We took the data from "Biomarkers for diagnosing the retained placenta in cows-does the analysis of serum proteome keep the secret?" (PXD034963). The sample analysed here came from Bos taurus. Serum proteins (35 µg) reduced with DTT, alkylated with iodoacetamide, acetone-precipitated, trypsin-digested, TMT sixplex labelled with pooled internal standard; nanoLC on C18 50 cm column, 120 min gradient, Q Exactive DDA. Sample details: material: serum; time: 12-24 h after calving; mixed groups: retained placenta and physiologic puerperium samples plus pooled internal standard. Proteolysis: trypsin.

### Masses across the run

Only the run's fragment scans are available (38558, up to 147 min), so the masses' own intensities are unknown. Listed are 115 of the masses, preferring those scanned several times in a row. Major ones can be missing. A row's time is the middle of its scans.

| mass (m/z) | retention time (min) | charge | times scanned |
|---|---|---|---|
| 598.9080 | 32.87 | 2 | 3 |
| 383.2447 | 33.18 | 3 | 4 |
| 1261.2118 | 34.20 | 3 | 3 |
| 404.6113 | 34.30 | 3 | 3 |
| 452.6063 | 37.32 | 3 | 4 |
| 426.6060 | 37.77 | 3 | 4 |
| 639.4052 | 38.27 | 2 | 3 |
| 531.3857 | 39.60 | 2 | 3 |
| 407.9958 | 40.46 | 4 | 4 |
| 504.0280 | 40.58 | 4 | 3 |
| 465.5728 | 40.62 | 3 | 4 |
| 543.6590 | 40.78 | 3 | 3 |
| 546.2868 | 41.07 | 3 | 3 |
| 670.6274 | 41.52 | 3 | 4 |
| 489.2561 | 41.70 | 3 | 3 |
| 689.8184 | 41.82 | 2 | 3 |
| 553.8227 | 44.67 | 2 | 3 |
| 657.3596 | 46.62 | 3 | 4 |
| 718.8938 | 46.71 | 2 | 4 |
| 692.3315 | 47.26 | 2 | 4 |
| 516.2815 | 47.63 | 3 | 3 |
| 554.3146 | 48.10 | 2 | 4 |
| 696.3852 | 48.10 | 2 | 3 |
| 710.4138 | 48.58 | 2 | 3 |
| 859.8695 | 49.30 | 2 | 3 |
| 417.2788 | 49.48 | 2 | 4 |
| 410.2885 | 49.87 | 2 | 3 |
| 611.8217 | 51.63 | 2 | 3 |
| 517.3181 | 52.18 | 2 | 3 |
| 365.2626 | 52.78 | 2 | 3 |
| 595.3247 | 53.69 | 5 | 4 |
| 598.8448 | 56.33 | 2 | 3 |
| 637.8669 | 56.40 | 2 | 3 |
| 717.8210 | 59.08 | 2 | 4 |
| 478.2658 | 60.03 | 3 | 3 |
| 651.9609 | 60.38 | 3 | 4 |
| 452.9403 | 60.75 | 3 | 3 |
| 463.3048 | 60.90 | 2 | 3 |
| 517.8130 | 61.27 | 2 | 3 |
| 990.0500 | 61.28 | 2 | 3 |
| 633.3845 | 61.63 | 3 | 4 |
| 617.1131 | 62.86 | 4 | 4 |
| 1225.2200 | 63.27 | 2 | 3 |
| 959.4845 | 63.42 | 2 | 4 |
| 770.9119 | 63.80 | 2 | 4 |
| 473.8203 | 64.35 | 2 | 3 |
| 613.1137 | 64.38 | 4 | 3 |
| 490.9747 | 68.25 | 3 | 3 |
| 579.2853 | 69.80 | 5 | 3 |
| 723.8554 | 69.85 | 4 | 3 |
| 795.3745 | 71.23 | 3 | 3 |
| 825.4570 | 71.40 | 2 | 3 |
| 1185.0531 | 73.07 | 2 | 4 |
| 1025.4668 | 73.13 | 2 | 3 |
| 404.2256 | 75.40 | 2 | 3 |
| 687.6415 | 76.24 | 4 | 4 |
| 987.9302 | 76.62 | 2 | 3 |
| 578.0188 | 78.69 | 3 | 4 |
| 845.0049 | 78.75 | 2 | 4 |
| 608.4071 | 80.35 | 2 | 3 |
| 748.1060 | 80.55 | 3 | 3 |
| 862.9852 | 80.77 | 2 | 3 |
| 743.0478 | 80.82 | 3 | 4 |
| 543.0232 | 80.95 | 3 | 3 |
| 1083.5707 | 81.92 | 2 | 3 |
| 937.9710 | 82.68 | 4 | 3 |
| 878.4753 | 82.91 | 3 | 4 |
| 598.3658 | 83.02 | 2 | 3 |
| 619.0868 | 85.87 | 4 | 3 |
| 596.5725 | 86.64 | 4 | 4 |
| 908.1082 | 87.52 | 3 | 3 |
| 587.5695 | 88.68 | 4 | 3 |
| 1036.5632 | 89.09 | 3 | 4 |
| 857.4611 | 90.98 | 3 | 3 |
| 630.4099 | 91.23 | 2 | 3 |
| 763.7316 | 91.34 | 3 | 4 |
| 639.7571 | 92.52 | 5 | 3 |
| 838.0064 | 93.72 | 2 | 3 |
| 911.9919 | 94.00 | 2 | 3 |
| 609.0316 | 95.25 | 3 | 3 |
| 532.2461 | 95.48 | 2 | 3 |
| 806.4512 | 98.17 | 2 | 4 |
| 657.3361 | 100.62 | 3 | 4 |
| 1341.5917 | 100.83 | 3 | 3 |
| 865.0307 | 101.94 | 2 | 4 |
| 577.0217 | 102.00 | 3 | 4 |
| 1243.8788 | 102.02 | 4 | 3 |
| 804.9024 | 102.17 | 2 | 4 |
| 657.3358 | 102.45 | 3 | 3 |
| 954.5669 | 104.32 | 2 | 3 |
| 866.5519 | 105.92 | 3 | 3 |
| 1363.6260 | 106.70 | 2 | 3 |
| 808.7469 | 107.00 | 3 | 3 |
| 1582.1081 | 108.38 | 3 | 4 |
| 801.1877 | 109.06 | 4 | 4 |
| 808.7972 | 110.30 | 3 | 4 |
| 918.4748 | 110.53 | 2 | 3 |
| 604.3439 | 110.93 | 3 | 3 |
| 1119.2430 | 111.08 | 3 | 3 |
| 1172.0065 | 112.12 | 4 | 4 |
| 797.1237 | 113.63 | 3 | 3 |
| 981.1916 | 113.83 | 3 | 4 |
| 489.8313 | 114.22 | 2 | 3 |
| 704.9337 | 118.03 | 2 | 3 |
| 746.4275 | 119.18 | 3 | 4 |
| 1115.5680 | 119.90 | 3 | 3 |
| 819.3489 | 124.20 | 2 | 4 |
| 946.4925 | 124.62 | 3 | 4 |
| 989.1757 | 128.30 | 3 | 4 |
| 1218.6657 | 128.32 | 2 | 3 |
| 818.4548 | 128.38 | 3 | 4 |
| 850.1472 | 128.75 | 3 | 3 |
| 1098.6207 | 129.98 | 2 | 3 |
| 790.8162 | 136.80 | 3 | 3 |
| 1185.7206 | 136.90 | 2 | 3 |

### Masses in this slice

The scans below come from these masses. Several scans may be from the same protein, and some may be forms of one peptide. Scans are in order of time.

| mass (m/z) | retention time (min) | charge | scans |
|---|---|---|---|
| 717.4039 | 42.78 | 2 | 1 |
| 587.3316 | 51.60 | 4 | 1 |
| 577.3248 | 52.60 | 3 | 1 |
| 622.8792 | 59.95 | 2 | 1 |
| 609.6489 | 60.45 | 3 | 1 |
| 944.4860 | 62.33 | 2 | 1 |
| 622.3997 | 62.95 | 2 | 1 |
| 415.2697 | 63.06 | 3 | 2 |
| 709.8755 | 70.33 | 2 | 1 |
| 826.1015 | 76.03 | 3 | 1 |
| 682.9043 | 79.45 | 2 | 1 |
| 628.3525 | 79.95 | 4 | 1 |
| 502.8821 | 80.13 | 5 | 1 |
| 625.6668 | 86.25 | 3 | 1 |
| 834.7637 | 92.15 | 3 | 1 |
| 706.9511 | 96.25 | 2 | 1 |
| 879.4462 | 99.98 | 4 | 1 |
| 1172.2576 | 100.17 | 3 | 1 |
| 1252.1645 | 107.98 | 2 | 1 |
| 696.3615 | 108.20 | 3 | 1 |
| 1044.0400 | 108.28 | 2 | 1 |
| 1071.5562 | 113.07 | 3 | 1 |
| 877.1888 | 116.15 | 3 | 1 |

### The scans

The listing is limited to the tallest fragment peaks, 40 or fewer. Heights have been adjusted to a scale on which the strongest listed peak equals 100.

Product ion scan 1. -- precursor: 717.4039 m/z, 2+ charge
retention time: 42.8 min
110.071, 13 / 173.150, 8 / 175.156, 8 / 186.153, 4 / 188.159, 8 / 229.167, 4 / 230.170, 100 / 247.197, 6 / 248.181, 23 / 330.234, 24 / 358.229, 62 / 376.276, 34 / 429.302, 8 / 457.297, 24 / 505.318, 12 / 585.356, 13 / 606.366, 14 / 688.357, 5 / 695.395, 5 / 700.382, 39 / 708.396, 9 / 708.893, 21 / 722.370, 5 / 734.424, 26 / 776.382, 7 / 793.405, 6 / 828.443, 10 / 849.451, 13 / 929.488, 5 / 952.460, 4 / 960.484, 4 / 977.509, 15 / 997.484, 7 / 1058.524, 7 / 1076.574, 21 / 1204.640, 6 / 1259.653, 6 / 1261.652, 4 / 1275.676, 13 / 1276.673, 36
Marked peaks: 376.28: y1, 505.32: y2, 606.37: y3, 734.42: y4, 849.45: y5, 977.51: y6, 1076.57: y7, 358.23: b1, 457.30: b2, 585.36: b3, 700.38: b4, 828.44: b5, 929.49: b6, 1058.52: b7, 960.48: y6-NH3, 330.23: a1, 429.30: a2, 708.40: precursor-H2O^2, 708.89: precursor-NH3^2, 230.17: intact tag
Proposed peptides:
  [+229.1629]-QVQDQTEK[+229.1629] (confidence 0.99)

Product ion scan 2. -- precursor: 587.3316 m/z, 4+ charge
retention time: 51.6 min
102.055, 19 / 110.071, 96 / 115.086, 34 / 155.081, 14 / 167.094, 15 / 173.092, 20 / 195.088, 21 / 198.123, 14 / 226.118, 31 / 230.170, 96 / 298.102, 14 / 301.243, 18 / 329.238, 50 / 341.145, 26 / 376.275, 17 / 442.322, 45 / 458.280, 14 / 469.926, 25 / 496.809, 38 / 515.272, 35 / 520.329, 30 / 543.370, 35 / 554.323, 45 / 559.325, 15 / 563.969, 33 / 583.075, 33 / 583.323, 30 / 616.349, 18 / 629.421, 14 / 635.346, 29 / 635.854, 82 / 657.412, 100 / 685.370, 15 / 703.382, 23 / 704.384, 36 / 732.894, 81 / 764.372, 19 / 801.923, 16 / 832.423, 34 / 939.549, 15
Marked peaks: 376.28: y1, 520.33: y3, 496.81: y5^2, 554.32: y6^2, 635.85: y7^2, 704.38: y8^2, 469.93: y8^3, 732.89: y9^2, 563.97: y11^3, 329.24: b1, 442.32: b2, 543.37: b3, 657.41: b4, 939.55: b7, 301.24: a1, 629.42: a4, 583.08: precursor-NH3^4, 167.09: GH-CO internal, 195.09: GH internal, 198.12: PQ-CO internal, 226.12: PQ internal, 110.07: Imm-H, 230.17: intact tag, 583.32: precursor-NH3^4 M+1
Proposed peptides:
  [+229.1629]-VITNPQGHYDK[+229.1629]DSGK[+229.1629] (confidence 0.99)

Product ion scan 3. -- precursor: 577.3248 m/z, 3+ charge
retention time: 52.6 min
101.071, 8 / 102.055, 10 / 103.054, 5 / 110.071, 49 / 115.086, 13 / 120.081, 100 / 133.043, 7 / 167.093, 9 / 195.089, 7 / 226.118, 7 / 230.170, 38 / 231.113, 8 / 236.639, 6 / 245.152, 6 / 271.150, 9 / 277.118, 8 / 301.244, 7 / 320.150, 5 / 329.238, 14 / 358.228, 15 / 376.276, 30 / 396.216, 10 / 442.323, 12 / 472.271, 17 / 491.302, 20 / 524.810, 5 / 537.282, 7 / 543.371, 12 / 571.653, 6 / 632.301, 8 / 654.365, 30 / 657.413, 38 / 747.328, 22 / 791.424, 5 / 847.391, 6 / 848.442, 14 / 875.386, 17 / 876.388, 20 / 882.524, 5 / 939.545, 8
Relative to scan 2, the neutral mass is about 616.34 Da lighter. Shared peaks include that scan's b1, b2, b3, b4, b7 and y1. Shifted by that mass, divided by the ion's charge: that scan's y8^2 to 396.22 (y4^2 here).
Marked peaks: 376.28: y1, 491.30: y2, 654.37: y3, 791.42: y4, 396.22: y4^2, 848.44: y5, 537.28: y7^2, 329.24: b1, 442.32: b2, 543.37: b3, 657.41: b4, 882.52: b6, 939.55: b7, 301.24: a1, 571.65: precursor-NH3^3, 167.09: GH-CO internal, 195.09: GH internal, 226.12: PQ internal, 101.07: Imm-Q, 110.07: Imm-H, 230.17: intact tag
Proposed peptides:
  [+229.1629]-VITNPQGHYDK[+229.1629] (confidence 0.99)

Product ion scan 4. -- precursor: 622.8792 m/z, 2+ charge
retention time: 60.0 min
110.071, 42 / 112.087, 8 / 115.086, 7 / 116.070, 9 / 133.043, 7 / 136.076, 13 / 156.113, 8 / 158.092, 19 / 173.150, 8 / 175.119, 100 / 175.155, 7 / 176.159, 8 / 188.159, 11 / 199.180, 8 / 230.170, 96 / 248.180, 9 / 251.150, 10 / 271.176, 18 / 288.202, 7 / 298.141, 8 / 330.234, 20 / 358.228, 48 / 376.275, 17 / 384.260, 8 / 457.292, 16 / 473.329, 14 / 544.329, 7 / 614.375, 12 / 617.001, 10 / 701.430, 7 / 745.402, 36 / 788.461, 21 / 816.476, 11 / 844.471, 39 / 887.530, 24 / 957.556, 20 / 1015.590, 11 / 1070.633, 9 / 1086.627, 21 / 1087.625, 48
Marked peaks: 175.12: y1, 288.20: y2, 701.43: y7, 788.46: y8, 887.53: y9, 358.23: b1, 457.29: b2, 544.33: b3, 745.40: b6, 844.47: b7, 957.56: b8, 1070.63: b9, 158.09: y1-NH3, 271.18: y2-NH3, 384.26: y3-NH3, 330.23: a1, 816.48: a7, 112.09: Imm-R-NH3, 230.17: intact tag
Proposed peptides:
  [+229.1629]-QVSSGGVLLR (confidence 0.99)

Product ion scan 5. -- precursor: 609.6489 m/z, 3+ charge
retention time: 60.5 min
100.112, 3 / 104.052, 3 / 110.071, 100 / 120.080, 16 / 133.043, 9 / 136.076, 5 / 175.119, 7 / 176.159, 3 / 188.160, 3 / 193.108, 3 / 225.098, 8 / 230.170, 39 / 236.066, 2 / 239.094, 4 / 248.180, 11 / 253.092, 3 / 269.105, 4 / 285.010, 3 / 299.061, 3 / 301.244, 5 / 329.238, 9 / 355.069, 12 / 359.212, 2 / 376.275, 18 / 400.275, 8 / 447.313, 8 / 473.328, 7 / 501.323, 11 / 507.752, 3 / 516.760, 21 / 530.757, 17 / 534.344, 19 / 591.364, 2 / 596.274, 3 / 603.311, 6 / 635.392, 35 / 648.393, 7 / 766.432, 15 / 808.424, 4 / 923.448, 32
Marked peaks: 376.28: y1, 447.31: y2, 534.34: y3, 635.39: y4, 766.43: y5, 329.24: b1, 400.28: b2, 501.32: b3, 648.39: b4, 808.42: b5, 923.45: b6, 530.76: b7^2, 596.27: b8^2, 301.24: a1, 473.33: a3, 603.31: precursor-H2O^3, 225.10: DH-CO internal, 253.09: DH internal, 269.11: HM internal, 104.05: Imm-M, 110.07: Imm-H, 120.08: Imm-F, 133.04: Imm-C(cam), 230.17: intact tag
Proposed peptides:
  [+229.1629]-VATFC[+57.0215]DHMTSAK[+229.1629] via the M+1 peak (confidence 0.99)

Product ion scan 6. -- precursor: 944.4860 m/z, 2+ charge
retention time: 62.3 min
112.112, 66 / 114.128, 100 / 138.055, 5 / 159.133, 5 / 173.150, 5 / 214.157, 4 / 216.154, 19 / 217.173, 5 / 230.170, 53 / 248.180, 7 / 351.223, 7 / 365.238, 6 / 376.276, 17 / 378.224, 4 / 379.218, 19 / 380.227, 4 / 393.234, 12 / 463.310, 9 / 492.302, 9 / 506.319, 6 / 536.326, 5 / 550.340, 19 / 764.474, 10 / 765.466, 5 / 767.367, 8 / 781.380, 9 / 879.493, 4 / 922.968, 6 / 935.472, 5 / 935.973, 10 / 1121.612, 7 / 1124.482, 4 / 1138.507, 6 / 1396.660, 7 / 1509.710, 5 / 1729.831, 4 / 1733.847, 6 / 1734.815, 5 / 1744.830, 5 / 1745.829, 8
Marked peaks: 376.28: y1, 463.31: y2, 550.34: y3, 393.23: b1, 506.32: b2, 781.38: b4, 1138.51: b7, 365.24: a1, 935.47: precursor-H2O^2, 935.97: precursor-NH3^2, 230.17: intact tag
Proposed peptides:
  [+229.1629]-YIC[+57.0215]DNQDSISSK[+229.1629] (confidence 0.75)
  other (confidence 0.25)

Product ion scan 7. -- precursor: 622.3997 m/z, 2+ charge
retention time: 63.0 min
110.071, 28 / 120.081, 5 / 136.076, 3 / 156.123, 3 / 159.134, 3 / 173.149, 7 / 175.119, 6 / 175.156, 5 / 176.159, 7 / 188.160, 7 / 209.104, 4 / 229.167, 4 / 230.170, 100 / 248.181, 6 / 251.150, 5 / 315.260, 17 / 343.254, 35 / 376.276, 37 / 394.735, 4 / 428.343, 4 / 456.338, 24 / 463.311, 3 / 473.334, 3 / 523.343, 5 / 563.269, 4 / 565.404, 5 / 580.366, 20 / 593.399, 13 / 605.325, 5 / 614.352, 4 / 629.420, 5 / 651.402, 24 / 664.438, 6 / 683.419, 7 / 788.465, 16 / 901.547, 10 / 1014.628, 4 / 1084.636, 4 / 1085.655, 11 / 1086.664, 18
Marked peaks: 376.28: y1, 523.34: y2, 580.37: y3, 651.40: y4, 788.47: y5, 394.74: y5^2, 901.55: y6, 343.25: b1, 456.34: b2, 593.40: b3, 664.44: b4, 315.26: a1, 428.34: a2, 565.40: a3, 209.10: HA internal, 251.15: LH internal, 110.07: Imm-H, 120.08: Imm-F, 230.17: intact tag
Proposed peptides:
  [+229.1629]-LLHAGFK[+229.1629] (confidence 0.99)

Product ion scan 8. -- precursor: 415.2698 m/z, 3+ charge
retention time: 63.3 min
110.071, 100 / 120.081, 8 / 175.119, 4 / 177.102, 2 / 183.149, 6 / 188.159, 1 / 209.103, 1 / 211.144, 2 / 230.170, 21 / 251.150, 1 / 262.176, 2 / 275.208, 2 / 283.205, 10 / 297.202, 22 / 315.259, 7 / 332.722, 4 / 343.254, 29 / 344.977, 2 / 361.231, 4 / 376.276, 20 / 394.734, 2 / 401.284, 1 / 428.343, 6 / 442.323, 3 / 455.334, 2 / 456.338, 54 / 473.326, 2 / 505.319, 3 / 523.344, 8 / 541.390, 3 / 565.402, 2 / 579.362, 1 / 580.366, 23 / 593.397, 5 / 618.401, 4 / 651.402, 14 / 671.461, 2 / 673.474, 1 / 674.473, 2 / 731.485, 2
The same neutral mass as scan 7, in a different charge state and at about the same time. The peaks in common include scan 7's b1, b2, b3, y1, y2, y3, y4 and y5^2.
Marked peaks: 376.28: y1, 523.34: y2, 262.18: y2^2, 580.37: y3, 651.40: y4, 394.73: y5^2, 343.25: b1, 456.34: b2, 593.40: b3, 297.20: b3^2, 332.72: b4^2, 361.23: b5^2, 315.26: a1, 428.34: a2, 565.40: a3, 209.10: HA internal, 251.15: LH internal, 110.07: Imm-H, 120.08: Imm-F, 230.17: intact tag
Proposed peptides:
  [+229.1629]-LLHAGFK[+229.1629] (confidence 0.99)

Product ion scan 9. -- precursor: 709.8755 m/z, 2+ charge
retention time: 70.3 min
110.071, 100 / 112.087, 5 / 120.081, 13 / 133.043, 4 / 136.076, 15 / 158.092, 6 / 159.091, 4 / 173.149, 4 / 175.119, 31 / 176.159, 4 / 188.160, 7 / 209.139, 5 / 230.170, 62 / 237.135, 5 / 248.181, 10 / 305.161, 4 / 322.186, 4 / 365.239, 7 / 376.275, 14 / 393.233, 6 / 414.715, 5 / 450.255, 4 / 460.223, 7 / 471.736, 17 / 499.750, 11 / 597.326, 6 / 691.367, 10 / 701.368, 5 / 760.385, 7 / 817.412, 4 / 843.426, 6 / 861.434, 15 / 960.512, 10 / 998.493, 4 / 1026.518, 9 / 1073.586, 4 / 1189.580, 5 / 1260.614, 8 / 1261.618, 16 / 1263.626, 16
Marked peaks: 175.12: y1, 322.19: y2, 1026.52: y8, 393.23: b1, 450.26: b2, 597.33: b3, 760.39: b4, 861.43: b5, 998.49: b6, 499.75: b6^2, 158.09: y1-NH3, 305.16: y2-NH3, 843.43: b5-H2O, 365.24: a1, 701.37: precursor-NH3^2, 209.14: HV-CO internal, 237.14: HV internal, 110.07: Imm-H, 112.09: Imm-R-NH3, 120.08: Imm-F, 136.08: Imm-Y, 230.17: intact tag
Proposed peptides:
  [+229.1629]-YGFYTHVFR (confidence 0.99)

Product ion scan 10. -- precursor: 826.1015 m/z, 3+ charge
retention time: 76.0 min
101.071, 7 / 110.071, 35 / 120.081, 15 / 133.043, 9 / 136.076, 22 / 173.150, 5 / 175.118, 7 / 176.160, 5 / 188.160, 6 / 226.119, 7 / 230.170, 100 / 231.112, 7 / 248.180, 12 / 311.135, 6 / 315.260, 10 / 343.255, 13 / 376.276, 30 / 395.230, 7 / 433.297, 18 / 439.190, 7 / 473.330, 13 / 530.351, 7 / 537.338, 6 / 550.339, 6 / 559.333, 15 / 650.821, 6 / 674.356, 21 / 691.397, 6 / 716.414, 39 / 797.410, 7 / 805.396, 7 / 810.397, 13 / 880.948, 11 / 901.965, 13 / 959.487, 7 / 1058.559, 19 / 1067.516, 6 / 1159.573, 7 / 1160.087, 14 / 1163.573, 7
Marked peaks: 376.28: y1, 433.30: y2, 716.41: y5, 537.34: y6^2, 901.97: y12^2, 959.49: y13^2, 1067.52: y15^2, 343.26: b1, 559.33: b3, 674.36: b4, 805.40: b5, 880.95: b11^2, 315.26: a1, 120.08: Imm-F, 133.04: Imm-C(cam), 136.08: Imm-Y, 230.17: intact tag
Proposed peptides:
  [+229.1629]-ITDN[+0.9840]MFC[+57.0215]AGYK[+229.1629]PGEGK[+229.1629] (confidence 0.99)

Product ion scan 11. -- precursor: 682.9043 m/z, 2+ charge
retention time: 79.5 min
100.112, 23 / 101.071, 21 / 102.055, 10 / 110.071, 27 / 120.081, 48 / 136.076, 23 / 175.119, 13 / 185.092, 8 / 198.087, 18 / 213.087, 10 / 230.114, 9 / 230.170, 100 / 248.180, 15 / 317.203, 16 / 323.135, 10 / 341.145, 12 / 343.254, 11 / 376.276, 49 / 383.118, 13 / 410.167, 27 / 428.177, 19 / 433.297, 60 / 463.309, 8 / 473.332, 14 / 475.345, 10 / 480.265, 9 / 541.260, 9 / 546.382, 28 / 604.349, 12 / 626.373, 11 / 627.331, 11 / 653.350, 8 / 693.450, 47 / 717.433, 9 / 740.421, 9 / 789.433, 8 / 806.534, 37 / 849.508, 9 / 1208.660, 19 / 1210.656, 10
Marked peaks: 376.28: y1, 433.30: y2, 546.38: y3, 693.45: y4, 806.53: y5, 213.09: b2-H2O, 341.15: b3-H2O, 428.18: b4-H2O, 541.26: b5-H2O, 102.06: a1, 230.11: TQ internal, 101.07: Imm-Q, 120.08: Imm-F, 230.17: intact tag
Proposed peptides:
  ETQSIIFLGK[+229.1629] (confidence 0.99)

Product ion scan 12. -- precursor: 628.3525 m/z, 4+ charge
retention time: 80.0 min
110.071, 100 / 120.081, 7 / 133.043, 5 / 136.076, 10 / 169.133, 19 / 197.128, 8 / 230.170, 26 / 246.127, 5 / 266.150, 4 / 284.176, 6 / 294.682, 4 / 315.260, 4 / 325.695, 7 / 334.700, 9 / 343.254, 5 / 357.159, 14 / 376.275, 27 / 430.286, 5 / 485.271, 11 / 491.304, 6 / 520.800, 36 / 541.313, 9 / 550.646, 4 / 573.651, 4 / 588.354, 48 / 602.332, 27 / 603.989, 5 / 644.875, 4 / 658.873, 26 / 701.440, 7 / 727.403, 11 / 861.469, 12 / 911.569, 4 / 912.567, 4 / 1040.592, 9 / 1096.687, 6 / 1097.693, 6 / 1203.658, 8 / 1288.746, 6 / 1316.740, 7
Marked peaks: 376.28: y1, 491.30: y2, 588.35: y3, 294.68: y3^2, 701.44: y4, 861.47: y5, 1040.59: b7, 520.80: b7^2, 1203.66: b8, 602.33: b8^2, 1316.74: b9, 658.87: b9^2, 727.40: b10^2, 485.27: b10^3, 550.65: b12^3, 603.99: b13^3, 1288.75: a9, 169.13: PV-CO internal, 197.13: PV internal, 357.16: PVC[+57.0215] internal, 110.07: Imm-H, 133.04: Imm-C(cam), 136.08: Imm-Y, 230.17: intact tag
Proposed peptides:
  [+229.1629]-RPIELSDYIHPVC[+57.0215]LPDK[+229.1629] (confidence 0.99)

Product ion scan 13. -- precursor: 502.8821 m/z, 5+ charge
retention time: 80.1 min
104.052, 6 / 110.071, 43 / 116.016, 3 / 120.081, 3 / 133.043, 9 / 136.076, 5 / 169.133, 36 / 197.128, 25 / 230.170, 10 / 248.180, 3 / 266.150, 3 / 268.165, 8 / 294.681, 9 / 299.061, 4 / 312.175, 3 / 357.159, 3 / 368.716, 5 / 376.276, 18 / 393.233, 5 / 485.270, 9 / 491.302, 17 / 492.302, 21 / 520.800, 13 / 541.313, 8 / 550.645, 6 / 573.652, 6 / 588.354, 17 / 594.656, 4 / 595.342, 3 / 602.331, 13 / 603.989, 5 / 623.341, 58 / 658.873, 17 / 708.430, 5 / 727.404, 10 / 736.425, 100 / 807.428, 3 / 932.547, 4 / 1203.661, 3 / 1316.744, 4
Same neutral mass as scan 12, at another charge and at about the same time. Recurring here: scan 12's b10^2, b10^3, b12^3, b13^3, y1, y2, y3 and y3^2.
Marked peaks: 376.28: y1, 491.30: y2, 588.35: y3, 294.68: y3^2, 520.80: b7^2, 1203.66: b8, 602.33: b8^2, 1316.74: b9, 658.87: b9^2, 727.40: b10^2, 485.27: b10^3, 550.65: b12^3, 603.99: b13^3, 708.43: b4-NH3, 357.16: PVC[+57.0215] internal, 110.07: Imm-H, 133.04: Imm-C(cam), 136.08: Imm-Y, 230.17: intact tag
Proposed peptides:
  [+229.1629]-RPIELSDYIHPVC[+57.0215]LPDK[+229.1629] (confidence 0.99)

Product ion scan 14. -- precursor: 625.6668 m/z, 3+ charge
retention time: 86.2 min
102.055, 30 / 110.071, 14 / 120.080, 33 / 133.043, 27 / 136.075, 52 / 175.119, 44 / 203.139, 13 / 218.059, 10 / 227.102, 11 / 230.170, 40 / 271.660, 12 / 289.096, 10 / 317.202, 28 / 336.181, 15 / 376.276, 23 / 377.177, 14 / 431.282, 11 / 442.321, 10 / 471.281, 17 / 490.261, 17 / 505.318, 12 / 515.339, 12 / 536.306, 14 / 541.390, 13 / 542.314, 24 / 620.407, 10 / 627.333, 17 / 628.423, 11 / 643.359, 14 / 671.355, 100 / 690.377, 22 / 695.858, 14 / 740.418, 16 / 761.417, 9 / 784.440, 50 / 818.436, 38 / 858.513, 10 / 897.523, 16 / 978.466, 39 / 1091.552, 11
Marked peaks: 175.12: y1, 377.18: y3, 490.26: y4, 690.38: y6, 761.42: y7, 818.44: y8, 978.47: y9, 1091.55: y10, 317.20: b1, 542.31: b3, 671.36: b4, 784.44: b5, 897.52: b6, 643.36: a4, 218.06: C[+57.0215]G internal, 289.10: C[+57.0215]GA internal, 102.06: Imm-E, 133.04: Imm-C(cam), 230.17: intact tag
Proposed peptides:
  [+229.1629]-SPQELLC[+57.0215]GASLISDR (confidence 0.99)

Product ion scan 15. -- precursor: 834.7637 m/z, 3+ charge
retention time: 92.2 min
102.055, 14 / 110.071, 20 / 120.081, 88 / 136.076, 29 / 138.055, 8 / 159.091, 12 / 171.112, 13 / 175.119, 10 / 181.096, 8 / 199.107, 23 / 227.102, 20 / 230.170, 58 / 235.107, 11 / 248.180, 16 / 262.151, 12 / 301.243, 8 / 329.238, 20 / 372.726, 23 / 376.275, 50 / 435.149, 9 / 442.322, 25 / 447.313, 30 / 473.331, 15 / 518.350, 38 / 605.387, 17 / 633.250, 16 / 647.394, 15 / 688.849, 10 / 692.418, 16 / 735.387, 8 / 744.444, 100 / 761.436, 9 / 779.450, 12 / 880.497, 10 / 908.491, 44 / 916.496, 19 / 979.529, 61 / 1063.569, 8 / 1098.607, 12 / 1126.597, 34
Marked peaks: 376.28: y1, 447.31: y2, 518.35: y3, 647.39: y4, 744.44: y5, 372.73: y5^2, 916.50: y7, 1063.57: y8, 688.85: y11^2, 329.24: b1, 442.32: b2, 605.39: b3, 692.42: b4, 779.45: b5, 908.49: b6, 979.53: b7, 1126.60: b8, 761.44: b5-H2O, 301.24: a1, 880.50: a6, 1098.61: a8, 171.11: PT-CO internal, 181.10: PT-H2O internal, 199.11: PT internal, 227.10: PE internal, 435.15: N[+0.9840]FGD internal, 633.25: PTN[+0.9840]FGD internal, 102.06: Imm-E, 120.08: Imm-F, 136.08: Imm-Y, 230.17: intact tag
Proposed peptides:
  [+229.1629]-VLYSSEAFPTN[+0.9840]FGDPEAAK[+229.1629] (confidence 0.95)

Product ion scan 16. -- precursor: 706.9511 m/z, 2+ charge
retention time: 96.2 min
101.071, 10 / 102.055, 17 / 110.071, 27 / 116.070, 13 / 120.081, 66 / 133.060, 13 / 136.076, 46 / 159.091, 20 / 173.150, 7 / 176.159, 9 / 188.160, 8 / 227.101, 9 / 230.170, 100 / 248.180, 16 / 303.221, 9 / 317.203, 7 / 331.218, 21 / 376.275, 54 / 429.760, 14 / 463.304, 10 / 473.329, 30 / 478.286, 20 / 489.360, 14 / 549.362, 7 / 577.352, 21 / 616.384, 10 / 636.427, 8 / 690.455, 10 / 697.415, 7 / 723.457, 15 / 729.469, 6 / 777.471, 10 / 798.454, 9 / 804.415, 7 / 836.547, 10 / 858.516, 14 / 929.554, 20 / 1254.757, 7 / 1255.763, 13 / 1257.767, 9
Marked peaks: 376.28: y1, 489.36: y2, 636.43: y3, 723.46: y4, 836.55: y5, 331.22: b1, 478.29: b2, 577.35: b3, 777.47: b5, 303.22: a1, 549.36: a3, 120.08: Imm-F, 230.17: intact tag
Proposed peptides:
  [+229.1629]-TFVLSFIK[+229.1629] (confidence 0.99)

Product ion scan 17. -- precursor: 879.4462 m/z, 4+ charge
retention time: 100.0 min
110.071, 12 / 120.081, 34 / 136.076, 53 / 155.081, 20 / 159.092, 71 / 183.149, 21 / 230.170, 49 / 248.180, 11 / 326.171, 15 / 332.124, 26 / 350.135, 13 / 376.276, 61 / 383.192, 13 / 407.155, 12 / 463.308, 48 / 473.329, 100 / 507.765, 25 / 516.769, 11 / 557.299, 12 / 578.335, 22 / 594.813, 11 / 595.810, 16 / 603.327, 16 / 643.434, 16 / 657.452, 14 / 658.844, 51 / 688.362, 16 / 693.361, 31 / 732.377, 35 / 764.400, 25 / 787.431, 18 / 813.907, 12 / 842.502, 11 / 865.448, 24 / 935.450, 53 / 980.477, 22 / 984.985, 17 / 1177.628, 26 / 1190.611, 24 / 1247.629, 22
Marked peaks: 376.28: y1, 463.31: y2, 578.34: y3, 693.36: y4, 764.40: y5, 865.45: y6, 980.48: y7, 1190.61: y9, 595.81: y9^2, 1247.63: y10, 688.36: b4, 787.43: b5, 516.77: b8^2, 594.81: b10^2, 658.84: b11^2, 732.38: b12^2, 813.91: b13^2, 935.45: b15^2, 984.99: b16^2, 507.77: b8-H2O^2, 557.30: b9-H2O^2, 155.08: GP internal, 326.17: PLD internal, 383.19: GPLD internal, 407.16: YQD internal, 110.07: Imm-H, 120.08: Imm-F, 136.08: Imm-Y, 159.09: Imm-W, 230.17: intact tag
Proposed peptides:
  [+229.1629]-FSSHVSGTVGQFYQDVLWGPLDTADDSK[+229.1629] (confidence 0.75)
  other (confidence 0.25)

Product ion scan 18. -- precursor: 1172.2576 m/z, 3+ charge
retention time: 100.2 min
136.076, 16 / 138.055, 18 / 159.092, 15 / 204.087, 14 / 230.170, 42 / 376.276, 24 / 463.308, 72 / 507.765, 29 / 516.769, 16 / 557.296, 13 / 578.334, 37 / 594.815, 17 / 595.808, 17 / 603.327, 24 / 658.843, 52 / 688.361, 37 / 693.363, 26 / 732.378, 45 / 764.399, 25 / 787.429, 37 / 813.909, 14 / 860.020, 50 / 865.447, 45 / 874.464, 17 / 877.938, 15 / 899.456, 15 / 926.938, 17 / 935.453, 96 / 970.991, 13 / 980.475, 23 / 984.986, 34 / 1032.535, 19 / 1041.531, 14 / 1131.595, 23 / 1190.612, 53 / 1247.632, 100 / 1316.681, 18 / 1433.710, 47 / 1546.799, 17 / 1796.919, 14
Marked peaks: 376.28: y1, 463.31: y2, 578.33: y3, 693.36: y4, 764.40: y5, 865.45: y6, 980.48: y7, 1190.61: y9, 595.81: y9^2, 1247.63: y10, 1433.71: y11, 1546.80: y12, 688.36: b4, 787.43: b5, 874.46: b6, 1032.54: b8, 516.77: b8^2, 1131.60: b9, 594.82: b10^2, 1316.68: b11, 658.84: b11^2, 732.38: b12^2, 813.91: b13^2, 877.94: b14^2, 935.45: b15^2, 984.99: b16^2, 1041.53: b17^2, 507.77: b8-H2O^2, 557.30: b9-H2O^2, 926.94: b15-NH3^2, 136.08: Imm-Y, 159.09: Imm-W, 230.17: intact tag
Proposed peptides:
  [+229.1629]-FSSHVSGTVGQFYQDVLWGPLDTADDSK[+229.1629] (confidence 0.75)
  other (confidence 0.25)

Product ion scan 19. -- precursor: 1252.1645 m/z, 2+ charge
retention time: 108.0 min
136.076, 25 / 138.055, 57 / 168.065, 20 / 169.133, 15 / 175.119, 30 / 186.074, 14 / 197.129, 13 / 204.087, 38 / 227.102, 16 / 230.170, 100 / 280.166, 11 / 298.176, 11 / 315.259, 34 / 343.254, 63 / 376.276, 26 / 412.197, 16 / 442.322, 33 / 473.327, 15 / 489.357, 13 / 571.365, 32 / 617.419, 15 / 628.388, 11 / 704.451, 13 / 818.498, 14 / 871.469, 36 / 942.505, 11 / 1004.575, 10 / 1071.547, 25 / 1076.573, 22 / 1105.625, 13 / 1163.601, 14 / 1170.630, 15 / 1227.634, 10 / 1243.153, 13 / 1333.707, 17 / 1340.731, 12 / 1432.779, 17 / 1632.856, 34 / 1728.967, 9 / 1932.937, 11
Marked peaks: 175.12: y1, 1076.57: y8, 1163.60: y9, 1333.71: y11, 1432.78: y12, 1632.86: y14, 1932.94: y17, 343.25: b1, 442.32: b2, 571.37: b3, 628.39: b4, 871.47: b6, 942.51: b7, 1071.55: b8, 1170.63: b9, 1227.63: b10, 1340.73: b11, 315.26: a1, 1243.15: precursor-H2O^2, 280.17: LSP-H2O internal, 298.18: LSP internal, 412.20: PWQ internal, 230.17: intact tag
Proposed peptides:
  [+229.1629]-IVEGQDAEVGLSPWQVMLFR (confidence 0.99)

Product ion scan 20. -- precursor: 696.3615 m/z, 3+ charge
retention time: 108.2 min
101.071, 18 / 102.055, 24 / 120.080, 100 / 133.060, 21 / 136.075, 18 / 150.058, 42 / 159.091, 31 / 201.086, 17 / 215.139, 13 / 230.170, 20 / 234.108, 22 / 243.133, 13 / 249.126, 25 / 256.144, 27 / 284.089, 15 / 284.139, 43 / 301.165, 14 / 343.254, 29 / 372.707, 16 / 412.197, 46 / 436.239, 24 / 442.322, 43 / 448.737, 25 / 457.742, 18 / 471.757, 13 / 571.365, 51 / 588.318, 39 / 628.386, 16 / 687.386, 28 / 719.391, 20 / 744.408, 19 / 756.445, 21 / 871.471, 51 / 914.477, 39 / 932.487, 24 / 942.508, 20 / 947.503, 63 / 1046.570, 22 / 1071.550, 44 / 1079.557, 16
Compared with scan 19, this peptide measures about 416.25 Da lighter. Shared peaks include scan 19's b1, b2, b3, b4, b6, b7 and b8.
Marked peaks: 150.06: y1, 249.13: y2, 343.25: b1, 442.32: b2, 571.37: b3, 628.39: b4, 756.45: b5, 871.47: b6, 942.51: b7, 1071.55: b8, 412.20: PWQ internal, 101.07: Imm-Q, 102.06: Imm-E, 159.09: Imm-W, 230.17: intact tag
Proposed peptides:
  [+229.1629]-IVEGQDAEVGLSPWQVM (confidence 0.99)

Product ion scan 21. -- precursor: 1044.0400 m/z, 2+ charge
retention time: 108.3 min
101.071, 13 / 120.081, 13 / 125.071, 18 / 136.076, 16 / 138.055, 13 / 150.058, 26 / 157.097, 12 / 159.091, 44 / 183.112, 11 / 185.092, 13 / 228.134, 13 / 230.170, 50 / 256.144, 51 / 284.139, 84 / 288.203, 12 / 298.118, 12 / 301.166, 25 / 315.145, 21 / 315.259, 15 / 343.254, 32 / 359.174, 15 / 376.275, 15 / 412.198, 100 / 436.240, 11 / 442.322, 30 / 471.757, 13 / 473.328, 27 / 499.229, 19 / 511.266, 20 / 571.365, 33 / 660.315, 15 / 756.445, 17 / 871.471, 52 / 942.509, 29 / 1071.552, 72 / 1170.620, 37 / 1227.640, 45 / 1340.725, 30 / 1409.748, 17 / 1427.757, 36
The same neutral mass as scan 20, at another charge and at about the same time. Recurring here: that scan's b1, b2, b3, b5, b6, b7, b8 and y1.
Marked peaks: 150.06: y1, 660.32: y5, 343.25: b1, 442.32: b2, 571.37: b3, 756.45: b5, 871.47: b6, 942.51: b7, 1071.55: b8, 1170.62: b9, 1227.64: b10, 1340.73: b11, 1427.76: b12, 359.17: y3-H2O, 1409.75: b12-H2O, 315.26: a1, 157.10: VG internal, 185.09: SP internal, 228.13: QV internal, 256.14: PW-CO internal, 284.14: PW internal, 315.15: WQ internal, 412.20: PWQ internal, 499.23: SPWQ internal, 511.27: PWQV internal, 101.07: Imm-Q, 159.09: Imm-W, 230.17: intact tag
Proposed peptides:
  [+229.1629]-IVEGQDAEVGLSPWQVM (confidence 0.99)

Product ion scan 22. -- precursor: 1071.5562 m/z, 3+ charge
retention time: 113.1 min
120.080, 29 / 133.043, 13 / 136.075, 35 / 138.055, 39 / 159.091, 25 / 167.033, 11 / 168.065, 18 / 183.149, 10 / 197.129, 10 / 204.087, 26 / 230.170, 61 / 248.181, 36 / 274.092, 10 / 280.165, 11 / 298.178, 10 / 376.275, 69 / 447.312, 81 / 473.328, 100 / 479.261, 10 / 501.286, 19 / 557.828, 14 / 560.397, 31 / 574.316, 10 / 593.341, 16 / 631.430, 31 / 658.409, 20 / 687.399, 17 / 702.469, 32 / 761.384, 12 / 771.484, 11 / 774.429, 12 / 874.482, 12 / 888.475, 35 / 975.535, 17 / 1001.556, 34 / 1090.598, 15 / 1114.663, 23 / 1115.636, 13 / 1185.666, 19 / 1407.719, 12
Marked peaks: 376.28: y1, 447.31: y2, 560.40: y3, 631.43: y4, 702.47: y5, 1090.60: y8, 1407.72: y11, 574.32: b3, 687.40: b4, 774.43: b5, 888.48: b7, 1001.56: b8, 1185.67: b10, 133.04: Imm-C(cam), 159.09: Imm-W, 230.17: intact tag
Proposed peptides:
  [+229.1629]-WSALSGGILAC[+57.0215]TVEESTEDC[+57.0215]IAAIAK[+229.1629] via the M+2 peak (confidence 0.99)

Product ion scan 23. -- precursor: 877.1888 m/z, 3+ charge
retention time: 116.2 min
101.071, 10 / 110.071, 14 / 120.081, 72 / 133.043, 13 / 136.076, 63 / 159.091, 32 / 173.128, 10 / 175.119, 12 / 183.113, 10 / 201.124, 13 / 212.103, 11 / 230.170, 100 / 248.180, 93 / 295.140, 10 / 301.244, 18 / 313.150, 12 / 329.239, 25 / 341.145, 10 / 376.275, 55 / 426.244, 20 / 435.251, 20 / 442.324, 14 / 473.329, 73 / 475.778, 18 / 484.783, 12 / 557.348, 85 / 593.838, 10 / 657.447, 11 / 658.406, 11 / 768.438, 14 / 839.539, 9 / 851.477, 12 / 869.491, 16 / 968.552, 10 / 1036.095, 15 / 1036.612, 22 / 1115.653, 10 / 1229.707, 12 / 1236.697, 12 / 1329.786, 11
Marked peaks: no assignments
Proposed peptides: no confident match

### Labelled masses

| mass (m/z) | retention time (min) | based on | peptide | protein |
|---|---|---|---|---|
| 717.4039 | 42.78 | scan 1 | [+229.1629]-QVQDQTEK[+229.1629] | F2 |
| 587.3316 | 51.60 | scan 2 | [+229.1629]-VITNPQGHYDK[+229.1629]DSGK[+229.1629] | C1QC |
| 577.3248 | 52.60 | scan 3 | [+229.1629]-VITNPQGHYDK[+229.1629] | C1QC |
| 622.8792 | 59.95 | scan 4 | [+229.1629]-QVSSGGVLLR | C1QC |
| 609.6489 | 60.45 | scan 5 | [+229.1629]-VATFC[+57.0215]DHMTSAK[+229.1629] via the M+1 peak | C1QC |
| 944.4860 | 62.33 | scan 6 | [+229.1629]-YIC[+57.0215]DNQDSISSK[+229.1629] (uncertain) | - |
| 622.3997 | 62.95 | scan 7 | [+229.1629]-LLHAGFK[+229.1629] | F2 |
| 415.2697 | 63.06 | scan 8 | [+229.1629]-LLHAGFK[+229.1629] | F2 |
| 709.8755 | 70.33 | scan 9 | [+229.1629]-YGFYTHVFR | F2 |
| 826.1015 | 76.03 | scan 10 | [+229.1629]-ITDN[+0.9840]MFC[+57.0215]AGYK[+229.1629]PGEGK[+229.1629] | F2 |
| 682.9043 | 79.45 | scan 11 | ETQSIIFLGK[+229.1629] | SERPINA3-3 |
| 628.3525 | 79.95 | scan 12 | [+229.1629]-RPIELSDYIHPVC[+57.0215]LPDK[+229.1629] | F2 |
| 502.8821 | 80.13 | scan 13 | [+229.1629]-RPIELSDYIHPVC[+57.0215]LPDK[+229.1629] | F2 |
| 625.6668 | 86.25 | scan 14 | [+229.1629]-SPQELLC[+57.0215]GASLISDR | F2 |
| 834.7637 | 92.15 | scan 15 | [+229.1629]-VLYSSEAFPTN[+0.9840]FGDPEAAK[+229.1629] | SERPINA3-3 |
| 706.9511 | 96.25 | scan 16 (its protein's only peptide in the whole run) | [+229.1629]-TFVLSFIK[+229.1629] | PROC (rests on one peptide) |
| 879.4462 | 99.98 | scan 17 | [+229.1629]-FSSHVSGTVGQFYQDVLWGPLDTADDSK[+229.1629] (uncertain) | - |
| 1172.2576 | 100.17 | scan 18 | [+229.1629]-FSSHVSGTVGQFYQDVLWGPLDTADDSK[+229.1629] (uncertain) | - |
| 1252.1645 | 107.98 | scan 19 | [+229.1629]-IVEGQDAEVGLSPWQVMLFR | F2 |
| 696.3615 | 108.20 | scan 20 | [+229.1629]-IVEGQDAEVGLSPWQVM | F2 |
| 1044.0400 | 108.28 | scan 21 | [+229.1629]-IVEGQDAEVGLSPWQVM | F2 |
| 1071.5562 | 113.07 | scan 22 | [+229.1629]-WSALSGGILAC[+57.0215]TVEESTEDC[+57.0215]IAAIAK[+229.1629] via the M+2 peak | INHCA |
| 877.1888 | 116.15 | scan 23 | unlabelled | - |

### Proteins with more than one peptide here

- Scans 1, 7, 8, 9, 10, 12, 13, 14, 19, 20 and 21: 8 peptides of Prothrombin (F2, P00735). These scans cover residues 349-356, 367-386, 388-402, 473-489, 495-501, 547-562 and 603-611 of its 625 residues.
- Scans 2, 3, 4 and 5: 4 peptides of C1QC protein (C1QC, Q1RMH5). These scans cover residues 172-186 and 218-239 of its 274 residues.
- Scans 11 and 15: 2 peptides of Endopin 1b (SERPINA3-3, A0A452DJA9). These scans cover residues 153-171 and 397-406 of its 413 residues.